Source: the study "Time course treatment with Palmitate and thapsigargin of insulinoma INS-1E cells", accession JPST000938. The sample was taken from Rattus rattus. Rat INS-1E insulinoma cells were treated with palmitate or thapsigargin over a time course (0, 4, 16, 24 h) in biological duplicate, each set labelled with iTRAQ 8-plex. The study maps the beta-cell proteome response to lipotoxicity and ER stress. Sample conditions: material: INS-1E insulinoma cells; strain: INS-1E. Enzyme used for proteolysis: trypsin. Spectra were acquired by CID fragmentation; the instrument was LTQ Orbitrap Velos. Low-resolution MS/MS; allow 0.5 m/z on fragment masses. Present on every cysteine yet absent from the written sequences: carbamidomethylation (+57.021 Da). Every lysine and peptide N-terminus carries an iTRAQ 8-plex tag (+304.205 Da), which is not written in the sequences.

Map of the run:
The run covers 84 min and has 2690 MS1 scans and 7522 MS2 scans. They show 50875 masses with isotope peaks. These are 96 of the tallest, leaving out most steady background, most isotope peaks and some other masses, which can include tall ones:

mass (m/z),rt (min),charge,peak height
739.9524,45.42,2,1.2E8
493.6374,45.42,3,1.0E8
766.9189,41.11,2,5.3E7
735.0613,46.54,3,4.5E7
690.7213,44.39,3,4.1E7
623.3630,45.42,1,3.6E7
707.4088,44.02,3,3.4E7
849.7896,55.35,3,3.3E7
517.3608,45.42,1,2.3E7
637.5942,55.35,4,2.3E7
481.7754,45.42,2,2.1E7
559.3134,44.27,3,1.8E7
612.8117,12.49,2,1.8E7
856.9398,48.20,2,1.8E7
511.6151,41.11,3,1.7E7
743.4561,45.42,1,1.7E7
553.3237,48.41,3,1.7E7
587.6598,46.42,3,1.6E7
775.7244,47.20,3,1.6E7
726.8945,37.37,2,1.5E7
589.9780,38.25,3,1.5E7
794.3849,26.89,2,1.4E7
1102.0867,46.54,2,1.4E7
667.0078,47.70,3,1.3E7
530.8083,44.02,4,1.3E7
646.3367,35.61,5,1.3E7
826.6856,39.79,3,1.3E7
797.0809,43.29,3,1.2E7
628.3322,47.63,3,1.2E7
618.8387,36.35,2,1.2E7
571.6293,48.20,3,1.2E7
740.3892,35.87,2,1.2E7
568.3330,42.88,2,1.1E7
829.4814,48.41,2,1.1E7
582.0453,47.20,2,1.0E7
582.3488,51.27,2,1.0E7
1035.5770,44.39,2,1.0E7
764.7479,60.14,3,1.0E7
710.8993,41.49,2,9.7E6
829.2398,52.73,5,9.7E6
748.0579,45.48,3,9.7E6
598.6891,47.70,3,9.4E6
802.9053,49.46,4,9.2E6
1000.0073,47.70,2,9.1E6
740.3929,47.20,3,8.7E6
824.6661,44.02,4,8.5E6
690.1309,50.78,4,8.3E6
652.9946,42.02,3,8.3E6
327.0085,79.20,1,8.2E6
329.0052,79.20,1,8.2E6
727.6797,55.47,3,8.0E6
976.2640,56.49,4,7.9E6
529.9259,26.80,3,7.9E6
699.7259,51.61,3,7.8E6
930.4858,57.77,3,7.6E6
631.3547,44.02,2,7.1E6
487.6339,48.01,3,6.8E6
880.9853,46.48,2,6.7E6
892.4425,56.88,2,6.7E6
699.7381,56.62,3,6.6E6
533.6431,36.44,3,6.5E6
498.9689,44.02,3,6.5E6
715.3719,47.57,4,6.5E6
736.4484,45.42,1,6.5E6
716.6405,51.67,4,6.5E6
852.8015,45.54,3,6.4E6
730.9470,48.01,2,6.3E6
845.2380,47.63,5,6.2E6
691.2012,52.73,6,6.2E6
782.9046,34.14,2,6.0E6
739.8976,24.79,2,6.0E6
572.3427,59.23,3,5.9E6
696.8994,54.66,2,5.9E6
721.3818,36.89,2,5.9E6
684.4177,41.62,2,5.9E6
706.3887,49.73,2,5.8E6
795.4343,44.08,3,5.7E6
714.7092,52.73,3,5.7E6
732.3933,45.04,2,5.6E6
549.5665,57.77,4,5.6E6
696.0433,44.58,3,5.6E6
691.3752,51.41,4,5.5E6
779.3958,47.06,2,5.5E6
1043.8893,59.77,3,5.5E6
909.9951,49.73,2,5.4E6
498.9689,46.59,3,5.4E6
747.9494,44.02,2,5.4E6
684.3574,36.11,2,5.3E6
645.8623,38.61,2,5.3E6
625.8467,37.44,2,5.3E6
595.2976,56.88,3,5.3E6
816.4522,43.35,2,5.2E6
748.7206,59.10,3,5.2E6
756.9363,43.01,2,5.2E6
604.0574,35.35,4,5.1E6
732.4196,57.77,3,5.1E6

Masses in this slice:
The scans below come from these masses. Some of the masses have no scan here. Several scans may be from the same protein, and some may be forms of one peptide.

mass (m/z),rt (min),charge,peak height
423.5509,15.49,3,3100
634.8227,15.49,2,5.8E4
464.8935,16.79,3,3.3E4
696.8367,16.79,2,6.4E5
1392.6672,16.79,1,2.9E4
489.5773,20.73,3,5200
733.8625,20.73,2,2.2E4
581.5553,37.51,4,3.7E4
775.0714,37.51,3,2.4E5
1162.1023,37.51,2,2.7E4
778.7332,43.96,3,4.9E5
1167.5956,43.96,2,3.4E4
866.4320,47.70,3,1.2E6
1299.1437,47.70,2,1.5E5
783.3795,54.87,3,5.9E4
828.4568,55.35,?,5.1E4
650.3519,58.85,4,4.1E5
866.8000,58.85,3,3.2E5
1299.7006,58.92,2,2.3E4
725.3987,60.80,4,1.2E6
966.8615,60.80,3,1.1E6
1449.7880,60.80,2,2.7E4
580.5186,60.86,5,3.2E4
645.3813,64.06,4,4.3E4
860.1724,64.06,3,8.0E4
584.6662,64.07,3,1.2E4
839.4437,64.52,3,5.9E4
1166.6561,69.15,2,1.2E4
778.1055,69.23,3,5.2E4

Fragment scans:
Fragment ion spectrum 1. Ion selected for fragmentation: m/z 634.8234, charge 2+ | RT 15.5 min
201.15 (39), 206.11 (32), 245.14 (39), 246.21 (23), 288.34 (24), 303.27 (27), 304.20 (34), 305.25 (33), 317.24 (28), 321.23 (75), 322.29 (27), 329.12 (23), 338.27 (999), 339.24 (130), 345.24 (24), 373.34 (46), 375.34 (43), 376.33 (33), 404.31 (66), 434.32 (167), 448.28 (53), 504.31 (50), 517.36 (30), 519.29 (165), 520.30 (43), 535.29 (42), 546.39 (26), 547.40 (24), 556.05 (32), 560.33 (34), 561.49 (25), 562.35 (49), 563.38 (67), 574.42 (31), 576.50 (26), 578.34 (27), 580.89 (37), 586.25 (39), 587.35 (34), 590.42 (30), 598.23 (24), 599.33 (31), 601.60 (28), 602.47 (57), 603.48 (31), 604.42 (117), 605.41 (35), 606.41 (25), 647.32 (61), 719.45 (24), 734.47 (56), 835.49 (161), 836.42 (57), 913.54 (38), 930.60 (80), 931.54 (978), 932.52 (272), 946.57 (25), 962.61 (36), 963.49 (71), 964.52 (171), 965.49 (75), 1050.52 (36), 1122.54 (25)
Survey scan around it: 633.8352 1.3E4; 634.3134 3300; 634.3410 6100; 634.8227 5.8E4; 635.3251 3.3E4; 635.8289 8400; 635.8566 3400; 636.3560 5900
Assignment: ETSPPDYR, probability 0.98
Peak annotations: 321.23 (y2-NH3), 338.27 (y2), 434.32 (b1), 517.36 (b2-H2O), 535.29 (b2), 604.42 (b3-H2O), 647.32 (y5), 719.45 (b4), 734.47 (y6), 835.49 (y7), 836.42 (y7 13C), 913.54 (b6-H2O), 931.54 (b6), 932.52 (b6 13C)

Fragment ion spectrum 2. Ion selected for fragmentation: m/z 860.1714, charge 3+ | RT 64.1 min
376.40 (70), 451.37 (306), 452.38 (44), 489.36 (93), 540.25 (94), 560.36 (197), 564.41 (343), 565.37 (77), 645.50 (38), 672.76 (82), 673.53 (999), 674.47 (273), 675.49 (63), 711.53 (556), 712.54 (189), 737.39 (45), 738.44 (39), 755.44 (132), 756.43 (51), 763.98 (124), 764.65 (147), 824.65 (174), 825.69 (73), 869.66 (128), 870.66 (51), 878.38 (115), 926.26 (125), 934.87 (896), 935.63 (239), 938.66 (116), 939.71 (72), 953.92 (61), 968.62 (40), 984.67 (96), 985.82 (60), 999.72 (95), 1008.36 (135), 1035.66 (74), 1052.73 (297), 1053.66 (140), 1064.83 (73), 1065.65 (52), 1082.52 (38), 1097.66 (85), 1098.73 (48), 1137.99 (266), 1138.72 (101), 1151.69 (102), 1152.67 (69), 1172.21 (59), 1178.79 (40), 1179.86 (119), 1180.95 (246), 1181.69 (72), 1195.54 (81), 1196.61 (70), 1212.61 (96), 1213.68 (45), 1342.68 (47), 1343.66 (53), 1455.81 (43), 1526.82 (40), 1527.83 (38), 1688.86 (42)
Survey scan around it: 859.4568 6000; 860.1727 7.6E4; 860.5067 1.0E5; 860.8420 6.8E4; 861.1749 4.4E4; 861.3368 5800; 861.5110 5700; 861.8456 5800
Assignment: AIAIPVDLDSQVNNLFLK, probability 0.99
Peak annotations: 376.40 (b1), 451.37 (y1), 452.38 (y1 13C), 489.36 (b2), 560.36 (b3), 564.41 (y2), 565.37 (y2 13C), 645.50 (a4), 673.53 (b4), 674.47 (b4 13C), 711.53 (y3), 712.54 (y3 13C), 763.98 (b12(2+)), 824.65 (y4), 825.69 (y4 13C), 869.66 (b6), 870.66 (b6 13C), 878.38 (b14(2+)), 934.87 (b15(2+)), 938.66 (y5), 939.71 (y5 13C), 984.67 (b7), 985.82 (b7 13C), 1008.36 (b16(2+)), 1035.66 (y6-NH3), 1052.73 (y6), 1053.66 (y6 13C), 1064.83 (b17(2+)), 1097.66 (b8), 1098.73 (b8 13C), 1151.69 (y7), 1152.67 (y7 13C), 1526.82 (b12), 1527.83 (b12 13C)

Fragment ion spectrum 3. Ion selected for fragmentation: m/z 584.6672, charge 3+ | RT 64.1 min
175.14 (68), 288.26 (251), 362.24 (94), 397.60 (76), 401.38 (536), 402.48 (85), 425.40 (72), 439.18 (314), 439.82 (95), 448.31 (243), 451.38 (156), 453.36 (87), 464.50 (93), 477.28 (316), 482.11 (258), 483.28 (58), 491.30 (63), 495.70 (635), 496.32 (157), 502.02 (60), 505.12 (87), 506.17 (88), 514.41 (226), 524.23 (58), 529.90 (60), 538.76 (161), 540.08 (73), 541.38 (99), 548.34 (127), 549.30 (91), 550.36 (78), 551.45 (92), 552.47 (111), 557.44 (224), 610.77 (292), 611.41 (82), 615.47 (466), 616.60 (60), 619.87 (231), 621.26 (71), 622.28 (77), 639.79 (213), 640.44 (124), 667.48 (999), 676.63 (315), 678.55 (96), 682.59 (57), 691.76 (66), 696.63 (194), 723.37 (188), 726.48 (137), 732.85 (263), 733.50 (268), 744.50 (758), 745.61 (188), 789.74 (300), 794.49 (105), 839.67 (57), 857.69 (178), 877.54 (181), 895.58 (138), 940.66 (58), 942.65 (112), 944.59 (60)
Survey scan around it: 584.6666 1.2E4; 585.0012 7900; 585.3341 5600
Assignment: GDVM[Oxidation]ATLETLLLR, probability 0.99
Peak annotations: 175.14 (y1), 288.26 (y2), 362.24 (b1), 401.38 (y3), 402.48 (y3 13C), 439.18 (b6-H2O(2+)), 448.31 (b6(2+)), 477.28 (b2), 495.70 (b7-H2O(2+)), 505.12 (b7(2+)), 514.41 (y4), 548.34 (a3), 615.47 (y5), 616.60 (y5 13C), 619.87 (b9(2+)), 667.48 (b10-H2O(2+)), 676.63 (b10(2+)), 723.37 (b4), 726.48 (y6-H2O), 732.85 (b11(2+)), 744.50 (y6), 745.61 (y6 13C), 789.74 (b12(2+)), 794.49 (b5), 839.67 (y7-H2O), 857.69 (y7), 895.58 (b6), 940.66 (y8-H2O)

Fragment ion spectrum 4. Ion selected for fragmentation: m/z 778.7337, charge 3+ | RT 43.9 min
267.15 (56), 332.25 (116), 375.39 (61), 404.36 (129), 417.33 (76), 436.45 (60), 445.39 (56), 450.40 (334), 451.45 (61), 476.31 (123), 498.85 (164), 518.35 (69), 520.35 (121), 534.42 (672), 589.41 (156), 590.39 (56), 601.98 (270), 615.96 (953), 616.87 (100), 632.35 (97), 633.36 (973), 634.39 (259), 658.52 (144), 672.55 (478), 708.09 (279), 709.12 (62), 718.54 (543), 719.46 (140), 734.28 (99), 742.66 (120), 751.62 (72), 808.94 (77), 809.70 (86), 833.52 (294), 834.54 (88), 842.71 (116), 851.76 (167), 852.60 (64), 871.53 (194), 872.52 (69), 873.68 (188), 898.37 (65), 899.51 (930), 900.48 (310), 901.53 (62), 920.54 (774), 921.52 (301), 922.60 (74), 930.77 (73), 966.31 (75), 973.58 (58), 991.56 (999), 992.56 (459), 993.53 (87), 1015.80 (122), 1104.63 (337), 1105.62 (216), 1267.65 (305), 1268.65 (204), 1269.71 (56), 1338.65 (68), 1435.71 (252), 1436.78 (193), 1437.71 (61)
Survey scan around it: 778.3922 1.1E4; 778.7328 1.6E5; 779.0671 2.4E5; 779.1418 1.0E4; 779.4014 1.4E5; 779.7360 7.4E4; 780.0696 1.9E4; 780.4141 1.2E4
Assignment: VNDEHPAYLASDEITTVR, probability 0.99
Peak annotations: 375.39 (y3), 404.36 (b1), 417.33 (y7(2+)), 450.40 (b5(2+)), 476.31 (y4), 498.85 (b6(2+)), 518.35 (b2), 534.42 (b7(2+)), 589.41 (y5), 590.39 (y5 13C), 615.96 (b8(2+)), 633.36 (b3), 672.55 (b9(2+)), 708.09 (b10(2+)), 718.54 (y6 or y13(2+)), 742.66 (b11-H2O(2+)), 751.62 (b11(2+)), 808.94 (b12(2+)), 833.52 (y7), 834.54 (y7 13C), 842.71 (y15-H2O(2+)), 851.76 (y15(2+)), 871.53 (a5), 873.68 (b13(2+)), 899.51 (b5), 900.48 (b5 13C), 920.54 (y8), 921.52 (y8 13C), 966.31 (y17(2+)), 973.58 (y9-H2O), 991.56 (y9), 992.56 (y9 13C), 1104.63 (y10), 1105.62 (y10 13C), 1267.65 (y11), 1268.65 (y11 13C), 1338.65 (y12), 1435.71 (y13), 1436.78 (y13 13C)

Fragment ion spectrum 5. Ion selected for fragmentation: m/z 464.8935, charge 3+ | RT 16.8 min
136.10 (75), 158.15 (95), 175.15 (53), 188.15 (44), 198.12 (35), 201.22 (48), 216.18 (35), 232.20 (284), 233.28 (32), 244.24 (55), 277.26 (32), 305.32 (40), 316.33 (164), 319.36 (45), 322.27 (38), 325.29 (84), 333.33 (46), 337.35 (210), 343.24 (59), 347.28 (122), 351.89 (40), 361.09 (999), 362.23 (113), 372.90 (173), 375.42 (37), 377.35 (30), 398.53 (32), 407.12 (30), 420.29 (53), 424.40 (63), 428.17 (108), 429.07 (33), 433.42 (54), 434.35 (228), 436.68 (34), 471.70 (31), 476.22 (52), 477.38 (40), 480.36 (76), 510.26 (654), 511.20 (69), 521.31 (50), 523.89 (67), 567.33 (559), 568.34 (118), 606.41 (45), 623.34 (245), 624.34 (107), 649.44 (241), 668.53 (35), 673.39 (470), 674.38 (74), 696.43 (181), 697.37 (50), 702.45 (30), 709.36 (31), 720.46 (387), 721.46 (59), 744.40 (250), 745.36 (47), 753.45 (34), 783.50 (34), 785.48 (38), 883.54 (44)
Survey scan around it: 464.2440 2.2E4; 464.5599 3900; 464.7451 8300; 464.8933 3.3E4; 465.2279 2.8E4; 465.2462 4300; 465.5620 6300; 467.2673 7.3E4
Assignment: ESQAYYDGR, probability 0.99
Peak annotations: 136.10 (Imm-Y), 158.15 (y1-NH3), 175.15 (y1), 232.20 (y2), 325.29 (b3(2+)), 337.35 (y5(2+)), 347.28 (y3), 361.09 (b4(2+)), 372.90 (y6(2+)), 434.35 (b1), 480.36 (y8(2+)), 510.26 (y4), 511.20 (y4 13C), 521.31 (b2), 523.89 (b6(2+)), 649.44 (b3), 673.39 (y5), 674.38 (y5 13C), 702.45 (b4-H2O), 720.46 (b4), 721.46 (b4 13C), 744.40 (y6), 745.36 (y6 13C), 883.54 (b5)

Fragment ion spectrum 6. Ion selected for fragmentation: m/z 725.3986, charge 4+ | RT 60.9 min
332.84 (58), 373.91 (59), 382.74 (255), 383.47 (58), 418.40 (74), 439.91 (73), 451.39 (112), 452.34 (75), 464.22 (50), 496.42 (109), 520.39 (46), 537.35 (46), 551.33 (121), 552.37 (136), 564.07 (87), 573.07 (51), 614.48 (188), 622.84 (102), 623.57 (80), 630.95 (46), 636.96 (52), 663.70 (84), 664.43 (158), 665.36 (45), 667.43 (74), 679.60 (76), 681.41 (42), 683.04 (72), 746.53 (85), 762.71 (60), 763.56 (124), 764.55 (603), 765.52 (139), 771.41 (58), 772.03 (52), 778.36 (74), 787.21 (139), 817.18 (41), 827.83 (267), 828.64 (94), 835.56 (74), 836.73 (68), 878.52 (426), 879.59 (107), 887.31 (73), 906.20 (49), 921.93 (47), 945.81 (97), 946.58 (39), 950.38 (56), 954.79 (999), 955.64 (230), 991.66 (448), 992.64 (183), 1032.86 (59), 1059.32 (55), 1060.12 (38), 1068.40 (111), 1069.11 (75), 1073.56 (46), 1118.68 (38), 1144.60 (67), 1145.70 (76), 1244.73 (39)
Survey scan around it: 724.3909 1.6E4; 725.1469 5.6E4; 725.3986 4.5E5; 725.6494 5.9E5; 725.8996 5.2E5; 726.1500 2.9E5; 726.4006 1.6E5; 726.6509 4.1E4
Assignment: M[Oxidation]VLVDLPGVINTVTSGM[Oxidation]APDTK, probability 0.99
Peak annotations: 418.40 (y5(2+)), 451.39 (y1), 496.42 (b6(2+)), 520.39 (y7(2+)), 551.33 (b2), 552.37 (y2), 564.07 (y8(2+)), 614.48 (y9(2+)), 664.43 (b3), 665.36 (b3 13C), 667.43 (y3), 746.53 (y4-H2O), 763.56 (b4), 764.55 (y4), 765.52 (y4 13C), 771.41 (y12(2+)), 787.21 (b12(2+)), 827.83 (b13-H2O(2+) or y13(2+)), 835.56 (y5), 878.52 (b5), 879.59 (b5 13C), 906.20 (y15(2+)), 954.79 (y16(2+)), 991.66 (b6), 992.64 (b6 13C), 1068.40 (b18(2+) or y18(2+)), 1145.70 (b8), 1244.73 (b9)

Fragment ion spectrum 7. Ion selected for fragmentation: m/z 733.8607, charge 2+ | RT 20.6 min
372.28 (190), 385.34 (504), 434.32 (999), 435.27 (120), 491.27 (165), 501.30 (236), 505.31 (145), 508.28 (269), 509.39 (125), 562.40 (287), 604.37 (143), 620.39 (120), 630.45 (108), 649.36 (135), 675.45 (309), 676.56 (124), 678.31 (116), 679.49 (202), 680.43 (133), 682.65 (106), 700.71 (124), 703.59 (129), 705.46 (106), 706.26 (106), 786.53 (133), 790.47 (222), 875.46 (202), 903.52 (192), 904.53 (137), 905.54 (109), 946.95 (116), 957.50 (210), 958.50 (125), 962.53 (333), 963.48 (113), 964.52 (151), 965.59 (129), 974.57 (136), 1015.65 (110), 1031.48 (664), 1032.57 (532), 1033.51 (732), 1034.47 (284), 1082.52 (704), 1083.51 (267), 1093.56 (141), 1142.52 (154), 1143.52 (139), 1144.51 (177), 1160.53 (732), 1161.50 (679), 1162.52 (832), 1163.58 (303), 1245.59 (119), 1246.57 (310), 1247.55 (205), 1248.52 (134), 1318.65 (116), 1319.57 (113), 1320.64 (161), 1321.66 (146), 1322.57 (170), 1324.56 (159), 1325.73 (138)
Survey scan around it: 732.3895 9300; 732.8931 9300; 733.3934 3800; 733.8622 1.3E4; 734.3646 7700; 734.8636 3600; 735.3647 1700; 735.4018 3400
Assignment: EASGSACDLPR, probability 0.95
Peak annotations: 385.34 (y3), 434.32 (b1), 435.27 (b1 13C), 505.31 (b2), 649.36 (b4), 875.46 (y8), 962.53 (y9), 963.48 (y9 13C), 1033.51 (y10), 1034.47 (y10 13C), 1082.52 (b8), 1083.51 (b8 13C)

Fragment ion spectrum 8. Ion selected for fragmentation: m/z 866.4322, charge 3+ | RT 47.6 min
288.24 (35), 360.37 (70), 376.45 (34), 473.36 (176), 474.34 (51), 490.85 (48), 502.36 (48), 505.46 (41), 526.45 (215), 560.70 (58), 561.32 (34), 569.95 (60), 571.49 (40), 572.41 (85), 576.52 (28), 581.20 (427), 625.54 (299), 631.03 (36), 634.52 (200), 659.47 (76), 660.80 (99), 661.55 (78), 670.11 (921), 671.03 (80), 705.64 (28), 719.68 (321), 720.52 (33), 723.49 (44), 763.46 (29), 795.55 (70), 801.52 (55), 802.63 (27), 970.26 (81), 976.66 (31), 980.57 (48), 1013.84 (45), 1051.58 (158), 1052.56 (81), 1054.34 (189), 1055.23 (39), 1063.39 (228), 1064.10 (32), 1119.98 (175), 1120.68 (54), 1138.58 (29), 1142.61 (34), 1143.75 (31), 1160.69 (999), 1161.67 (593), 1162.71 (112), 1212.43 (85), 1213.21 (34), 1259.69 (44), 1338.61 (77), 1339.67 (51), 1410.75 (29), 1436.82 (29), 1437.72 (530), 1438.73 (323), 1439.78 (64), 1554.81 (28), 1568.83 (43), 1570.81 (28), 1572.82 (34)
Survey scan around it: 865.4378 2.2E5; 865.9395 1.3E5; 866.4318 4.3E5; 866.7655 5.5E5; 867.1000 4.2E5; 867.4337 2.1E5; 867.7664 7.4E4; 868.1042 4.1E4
Assignment: AEAM[Oxidation]QEASEAVPSGM[Oxidation]LSVLGQR, probability 0.99
Peak annotations: 360.37 (y3), 376.45 (b1), 473.36 (y4), 474.34 (y4 13C), 505.46 (b2), 526.45 (b7(2+)), 572.41 (y5), 576.52 (b3), 581.20 (y11(2+)), 634.52 (b9(2+)), 659.47 (y6), 670.11 (b10(2+)), 719.68 (b11(2+)), 723.49 (b4), 970.26 (b16(2+)), 976.66 (y9), 980.57 (b6), 1051.58 (b7), 1052.56 (b7 13C), 1054.34 (b18-H2O(2+)), 1063.39 (b18(2+)), 1119.98 (b19(2+)), 1120.68 (b8-H2O), 1138.58 (b8), 1160.69 (y11), 1161.67 (y11 13C), 1212.43 (b21(2+)), 1259.69 (y12), 1338.61 (b10), 1339.67 (b10 13C), 1437.72 (b11), 1438.73 (b11 13C)

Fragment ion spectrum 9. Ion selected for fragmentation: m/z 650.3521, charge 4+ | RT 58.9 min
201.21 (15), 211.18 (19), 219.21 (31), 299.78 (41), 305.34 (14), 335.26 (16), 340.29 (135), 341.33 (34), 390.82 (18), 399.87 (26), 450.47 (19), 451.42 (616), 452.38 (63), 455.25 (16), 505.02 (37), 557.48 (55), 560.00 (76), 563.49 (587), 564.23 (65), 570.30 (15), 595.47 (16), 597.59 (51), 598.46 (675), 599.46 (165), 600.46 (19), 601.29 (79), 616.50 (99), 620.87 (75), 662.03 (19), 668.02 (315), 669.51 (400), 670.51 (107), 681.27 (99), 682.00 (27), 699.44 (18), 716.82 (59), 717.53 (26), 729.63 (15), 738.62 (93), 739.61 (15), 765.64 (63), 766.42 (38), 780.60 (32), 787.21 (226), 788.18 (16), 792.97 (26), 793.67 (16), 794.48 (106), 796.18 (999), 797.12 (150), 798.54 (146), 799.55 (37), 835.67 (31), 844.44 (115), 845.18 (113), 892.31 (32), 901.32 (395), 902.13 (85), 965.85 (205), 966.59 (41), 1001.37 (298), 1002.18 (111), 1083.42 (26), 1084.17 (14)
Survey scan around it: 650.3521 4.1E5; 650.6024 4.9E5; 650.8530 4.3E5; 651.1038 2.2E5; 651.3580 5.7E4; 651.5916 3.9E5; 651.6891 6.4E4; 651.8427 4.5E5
Assignment: TVLEHYALEDDPLEAFK, probability 0.99
Peak annotations: 299.78 (y2(2+)), 399.87 (y4(2+)), 451.42 (y1), 452.38 (y1 13C), 505.02 (y6(2+)), 560.00 (b7(2+)), 598.46 (y2), 599.46 (y2 13C), 616.50 (b8(2+)), 669.51 (y3), 670.51 (y3 13C), 681.27 (b9(2+)), 738.62 (b10(2+)), 780.60 (y4-H2O), 787.21 (b11-H2O(2+)), 796.18 (b11(2+)), 798.54 (y4), 799.55 (y4 13C), 835.67 (b12-H2O(2+)), 844.44 (b12(2+)), 901.32 (b13(2+)), 965.85 (b14(2+)), 1001.37 (b15(2+))

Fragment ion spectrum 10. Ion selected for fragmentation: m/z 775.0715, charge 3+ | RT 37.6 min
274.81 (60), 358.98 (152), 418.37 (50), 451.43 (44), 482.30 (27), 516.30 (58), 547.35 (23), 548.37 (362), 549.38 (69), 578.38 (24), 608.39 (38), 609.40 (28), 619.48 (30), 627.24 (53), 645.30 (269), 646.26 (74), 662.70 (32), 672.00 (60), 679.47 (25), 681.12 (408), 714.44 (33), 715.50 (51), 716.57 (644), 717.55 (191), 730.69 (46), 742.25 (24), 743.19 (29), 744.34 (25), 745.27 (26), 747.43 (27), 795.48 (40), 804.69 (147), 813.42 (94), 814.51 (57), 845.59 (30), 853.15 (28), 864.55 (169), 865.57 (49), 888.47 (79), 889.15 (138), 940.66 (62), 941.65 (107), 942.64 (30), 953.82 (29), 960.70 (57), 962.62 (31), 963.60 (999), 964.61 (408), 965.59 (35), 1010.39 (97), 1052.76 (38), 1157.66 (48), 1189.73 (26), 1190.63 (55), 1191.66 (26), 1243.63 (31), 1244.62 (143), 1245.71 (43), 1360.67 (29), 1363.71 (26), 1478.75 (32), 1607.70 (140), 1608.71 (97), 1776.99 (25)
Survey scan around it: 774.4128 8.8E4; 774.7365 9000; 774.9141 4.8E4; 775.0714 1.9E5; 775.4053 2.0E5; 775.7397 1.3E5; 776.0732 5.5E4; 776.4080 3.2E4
Assignment: ICTGQVPSSEDEPAPK, probability 0.99
Peak annotations: 274.81 (y2(2+)), 358.98 (y4(2+)), 418.37 (b1), 451.43 (y1), 548.37 (y2), 549.38 (y2 13C), 578.38 (b2), 619.48 (y3), 672.00 (y10-H2O(2+)), 679.47 (b3), 681.12 (y10(2+)), 716.57 (y4), 717.55 (y4 13C), 730.69 (y11(2+)), 795.48 (b12-H2O(2+)), 804.69 (b12(2+)), 845.59 (y5), 853.15 (b13(2+)), 864.55 (b5), 865.57 (b5 13C), 888.47 (b14(2+)), 953.82 (y15(2+)), 960.70 (y6), 963.60 (b6), 964.61 (b6 13C), 1360.67 (y10), 1363.71 (b10), 1478.75 (b11), 1607.70 (b12), 1608.71 (b12 13C)

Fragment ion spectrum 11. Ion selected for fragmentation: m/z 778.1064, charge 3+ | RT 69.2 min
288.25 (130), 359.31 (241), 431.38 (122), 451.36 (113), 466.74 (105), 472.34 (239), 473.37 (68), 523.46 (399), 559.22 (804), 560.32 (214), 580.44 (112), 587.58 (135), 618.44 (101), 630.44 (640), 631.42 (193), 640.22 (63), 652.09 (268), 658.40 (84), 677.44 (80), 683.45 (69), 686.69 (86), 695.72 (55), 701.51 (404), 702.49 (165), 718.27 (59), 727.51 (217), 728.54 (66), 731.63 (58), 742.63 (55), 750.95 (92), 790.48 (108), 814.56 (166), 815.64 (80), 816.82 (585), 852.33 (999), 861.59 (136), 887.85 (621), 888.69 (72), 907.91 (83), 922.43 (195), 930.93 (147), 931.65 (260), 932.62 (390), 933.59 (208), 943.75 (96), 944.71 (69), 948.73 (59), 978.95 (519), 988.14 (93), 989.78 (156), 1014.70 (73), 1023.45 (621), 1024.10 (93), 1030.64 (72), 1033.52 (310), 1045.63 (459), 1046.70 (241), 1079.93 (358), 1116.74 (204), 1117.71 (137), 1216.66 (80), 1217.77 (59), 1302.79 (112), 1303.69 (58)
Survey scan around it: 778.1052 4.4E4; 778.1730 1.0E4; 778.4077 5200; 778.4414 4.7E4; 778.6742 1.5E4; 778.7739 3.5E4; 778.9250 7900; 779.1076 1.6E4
Assignment: TAAELAAIAGESELAASLALR, probability 0.99
Peak annotations: 288.25 (y2), 359.31 (y3), 431.38 (b6(2+)), 472.34 (y4), 473.37 (y4 13C), 523.46 (b8(2+)), 559.22 (y5 or b9(2+)), 580.44 (y11(2+)), 587.58 (b10(2+)), 630.44 (y6), 631.42 (y6 13C), 652.09 (b11(2+)), 677.44 (b4), 683.45 (y7-H2O), 701.51 (y7), 702.49 (y7 13C), 727.51 (y15-H2O(2+)), 750.95 (b13-H2O(2+)), 790.48 (b5), 814.56 (y8), 815.64 (y8 13C), 816.82 (b14(2+)), 852.33 (b15(2+)), 861.59 (b6), 887.85 (b16(2+)), 930.93 (b17(2+)), 932.62 (b7), 933.59 (b7 13C), 1023.45 (b19(2+)), 1030.64 (y10), 1045.63 (b8), 1046.70 (b8 13C), 1079.93 (b20(2+)), 1116.74 (b9), 1117.71 (b9 13C), 1216.66 (y12), 1217.77 (y12 13C), 1302.79 (b11), 1303.69 (b11 13C)

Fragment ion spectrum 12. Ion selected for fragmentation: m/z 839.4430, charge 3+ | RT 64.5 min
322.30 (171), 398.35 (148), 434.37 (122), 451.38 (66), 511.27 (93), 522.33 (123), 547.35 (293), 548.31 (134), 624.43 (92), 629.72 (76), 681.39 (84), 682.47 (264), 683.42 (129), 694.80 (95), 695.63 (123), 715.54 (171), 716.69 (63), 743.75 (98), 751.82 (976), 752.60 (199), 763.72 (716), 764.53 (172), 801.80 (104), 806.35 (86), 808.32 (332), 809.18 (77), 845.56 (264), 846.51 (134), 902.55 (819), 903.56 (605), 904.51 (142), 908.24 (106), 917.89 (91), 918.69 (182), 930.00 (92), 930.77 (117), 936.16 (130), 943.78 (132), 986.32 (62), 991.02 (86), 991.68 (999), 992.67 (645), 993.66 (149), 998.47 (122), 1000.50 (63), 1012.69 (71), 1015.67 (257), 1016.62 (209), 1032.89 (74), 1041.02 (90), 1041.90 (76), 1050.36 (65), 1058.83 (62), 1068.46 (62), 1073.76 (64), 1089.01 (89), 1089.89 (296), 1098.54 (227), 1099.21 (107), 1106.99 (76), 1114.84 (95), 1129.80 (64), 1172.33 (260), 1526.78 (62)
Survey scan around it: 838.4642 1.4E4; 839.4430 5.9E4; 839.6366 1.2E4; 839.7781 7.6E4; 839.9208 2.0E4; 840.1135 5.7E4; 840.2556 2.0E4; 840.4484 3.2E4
Assignment: EIPALYPGDQLLGYCSLFR, probability 0.99
Peak annotations: 322.30 (y2), 434.37 (b1), 522.33 (y4), 547.35 (b2), 548.31 (b2 13C), 682.47 (y5), 683.42 (y5 13C), 715.54 (b4), 716.69 (b4 13C), 751.82 (b11(2+)), 763.72 (y13(2+)), 808.32 (b12(2+)), 902.55 (y7), 903.56 (y7 13C), 991.68 (b6), 992.67 (b6 13C), 1015.67 (y8), 1016.62 (y8 13C), 1098.54 (b17(2+))

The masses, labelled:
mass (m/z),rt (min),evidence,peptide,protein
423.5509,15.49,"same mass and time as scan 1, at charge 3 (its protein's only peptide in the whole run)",ETSPPDYR,Tbc1d9b (rests on one peptide)
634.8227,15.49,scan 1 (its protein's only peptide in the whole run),ETSPPDYR,Tbc1d9b (rests on one peptide)
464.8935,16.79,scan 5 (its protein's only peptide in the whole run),ESQAYYDGR,Prnp (rests on one peptide)
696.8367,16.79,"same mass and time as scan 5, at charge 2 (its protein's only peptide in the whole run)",ESQAYYDGR,Prnp (rests on one peptide)
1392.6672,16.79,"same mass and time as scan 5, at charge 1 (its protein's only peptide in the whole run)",ESQAYYDGR,Prnp (rests on one peptide)
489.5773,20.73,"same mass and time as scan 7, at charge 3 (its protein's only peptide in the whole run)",EASGSACDLPR,Ado (rests on one peptide)
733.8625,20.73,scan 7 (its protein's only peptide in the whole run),EASGSACDLPR,Ado (rests on one peptide)
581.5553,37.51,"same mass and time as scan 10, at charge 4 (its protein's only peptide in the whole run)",ICTGQVPSSEDEPAPK,Dido1 (rests on one peptide)
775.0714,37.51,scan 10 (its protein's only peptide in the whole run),ICTGQVPSSEDEPAPK,Dido1 (rests on one peptide)
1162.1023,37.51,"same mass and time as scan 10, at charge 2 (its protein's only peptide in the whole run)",ICTGQVPSSEDEPAPK,Dido1 (rests on one peptide)
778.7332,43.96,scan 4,VNDEHPAYLASDEITTVR,Opa1
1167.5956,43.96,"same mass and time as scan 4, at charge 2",VNDEHPAYLASDEITTVR,Opa1
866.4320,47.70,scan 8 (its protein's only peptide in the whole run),AEAM[Oxidation]QEASEAVPSGM[Oxidation]LSVLGQR,Mcat (rests on one peptide)
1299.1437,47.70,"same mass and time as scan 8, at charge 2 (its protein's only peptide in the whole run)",AEAM[Oxidation]QEASEAVPSGM[Oxidation]LSVLGQR,Mcat (rests on one peptide)
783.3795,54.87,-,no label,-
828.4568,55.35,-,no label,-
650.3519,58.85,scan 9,TVLEHYALEDDPLEAFK,Timm50
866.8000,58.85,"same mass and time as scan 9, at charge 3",TVLEHYALEDDPLEAFK,Timm50
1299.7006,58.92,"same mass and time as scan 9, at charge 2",TVLEHYALEDDPLEAFK,Timm50
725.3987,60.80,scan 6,M[Oxidation]VLVDLPGVINTVTSGM[Oxidation]APDTK,Opa1
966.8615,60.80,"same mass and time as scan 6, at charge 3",M[Oxidation]VLVDLPGVINTVTSGM[Oxidation]APDTK,Opa1
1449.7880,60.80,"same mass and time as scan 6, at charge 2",M[Oxidation]VLVDLPGVINTVTSGM[Oxidation]APDTK,Opa1
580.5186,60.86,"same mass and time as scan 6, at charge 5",M[Oxidation]VLVDLPGVINTVTSGM[Oxidation]APDTK,Opa1
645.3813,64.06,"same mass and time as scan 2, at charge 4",AIAIPVDLDSQVNNLFLK,Itpr1
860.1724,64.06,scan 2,AIAIPVDLDSQVNNLFLK,Itpr1
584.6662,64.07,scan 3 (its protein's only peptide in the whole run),GDVM[Oxidation]ATLETLLLR,Trerf1 (rests on one peptide)
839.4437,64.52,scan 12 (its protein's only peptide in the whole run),EIPALYPGDQLLGYCSLFR,Vwa5b2 (rests on one peptide)
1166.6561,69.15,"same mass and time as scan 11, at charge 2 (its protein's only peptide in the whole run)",TAAELAAIAGESELAASLALR,Gemin5 (rests on one peptide)
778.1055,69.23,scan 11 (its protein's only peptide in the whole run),TAAELAAIAGESELAASLALR,Gemin5 (rests on one peptide)

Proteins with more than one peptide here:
- Scans 4 and 6: 2 peptides of Dynamin-like GTPase OPA1, mitochondrial (Opa1, Q2TA68, Rattus norvegicus). These scans cover residues 394-415 and 801-818 of its 960 residues.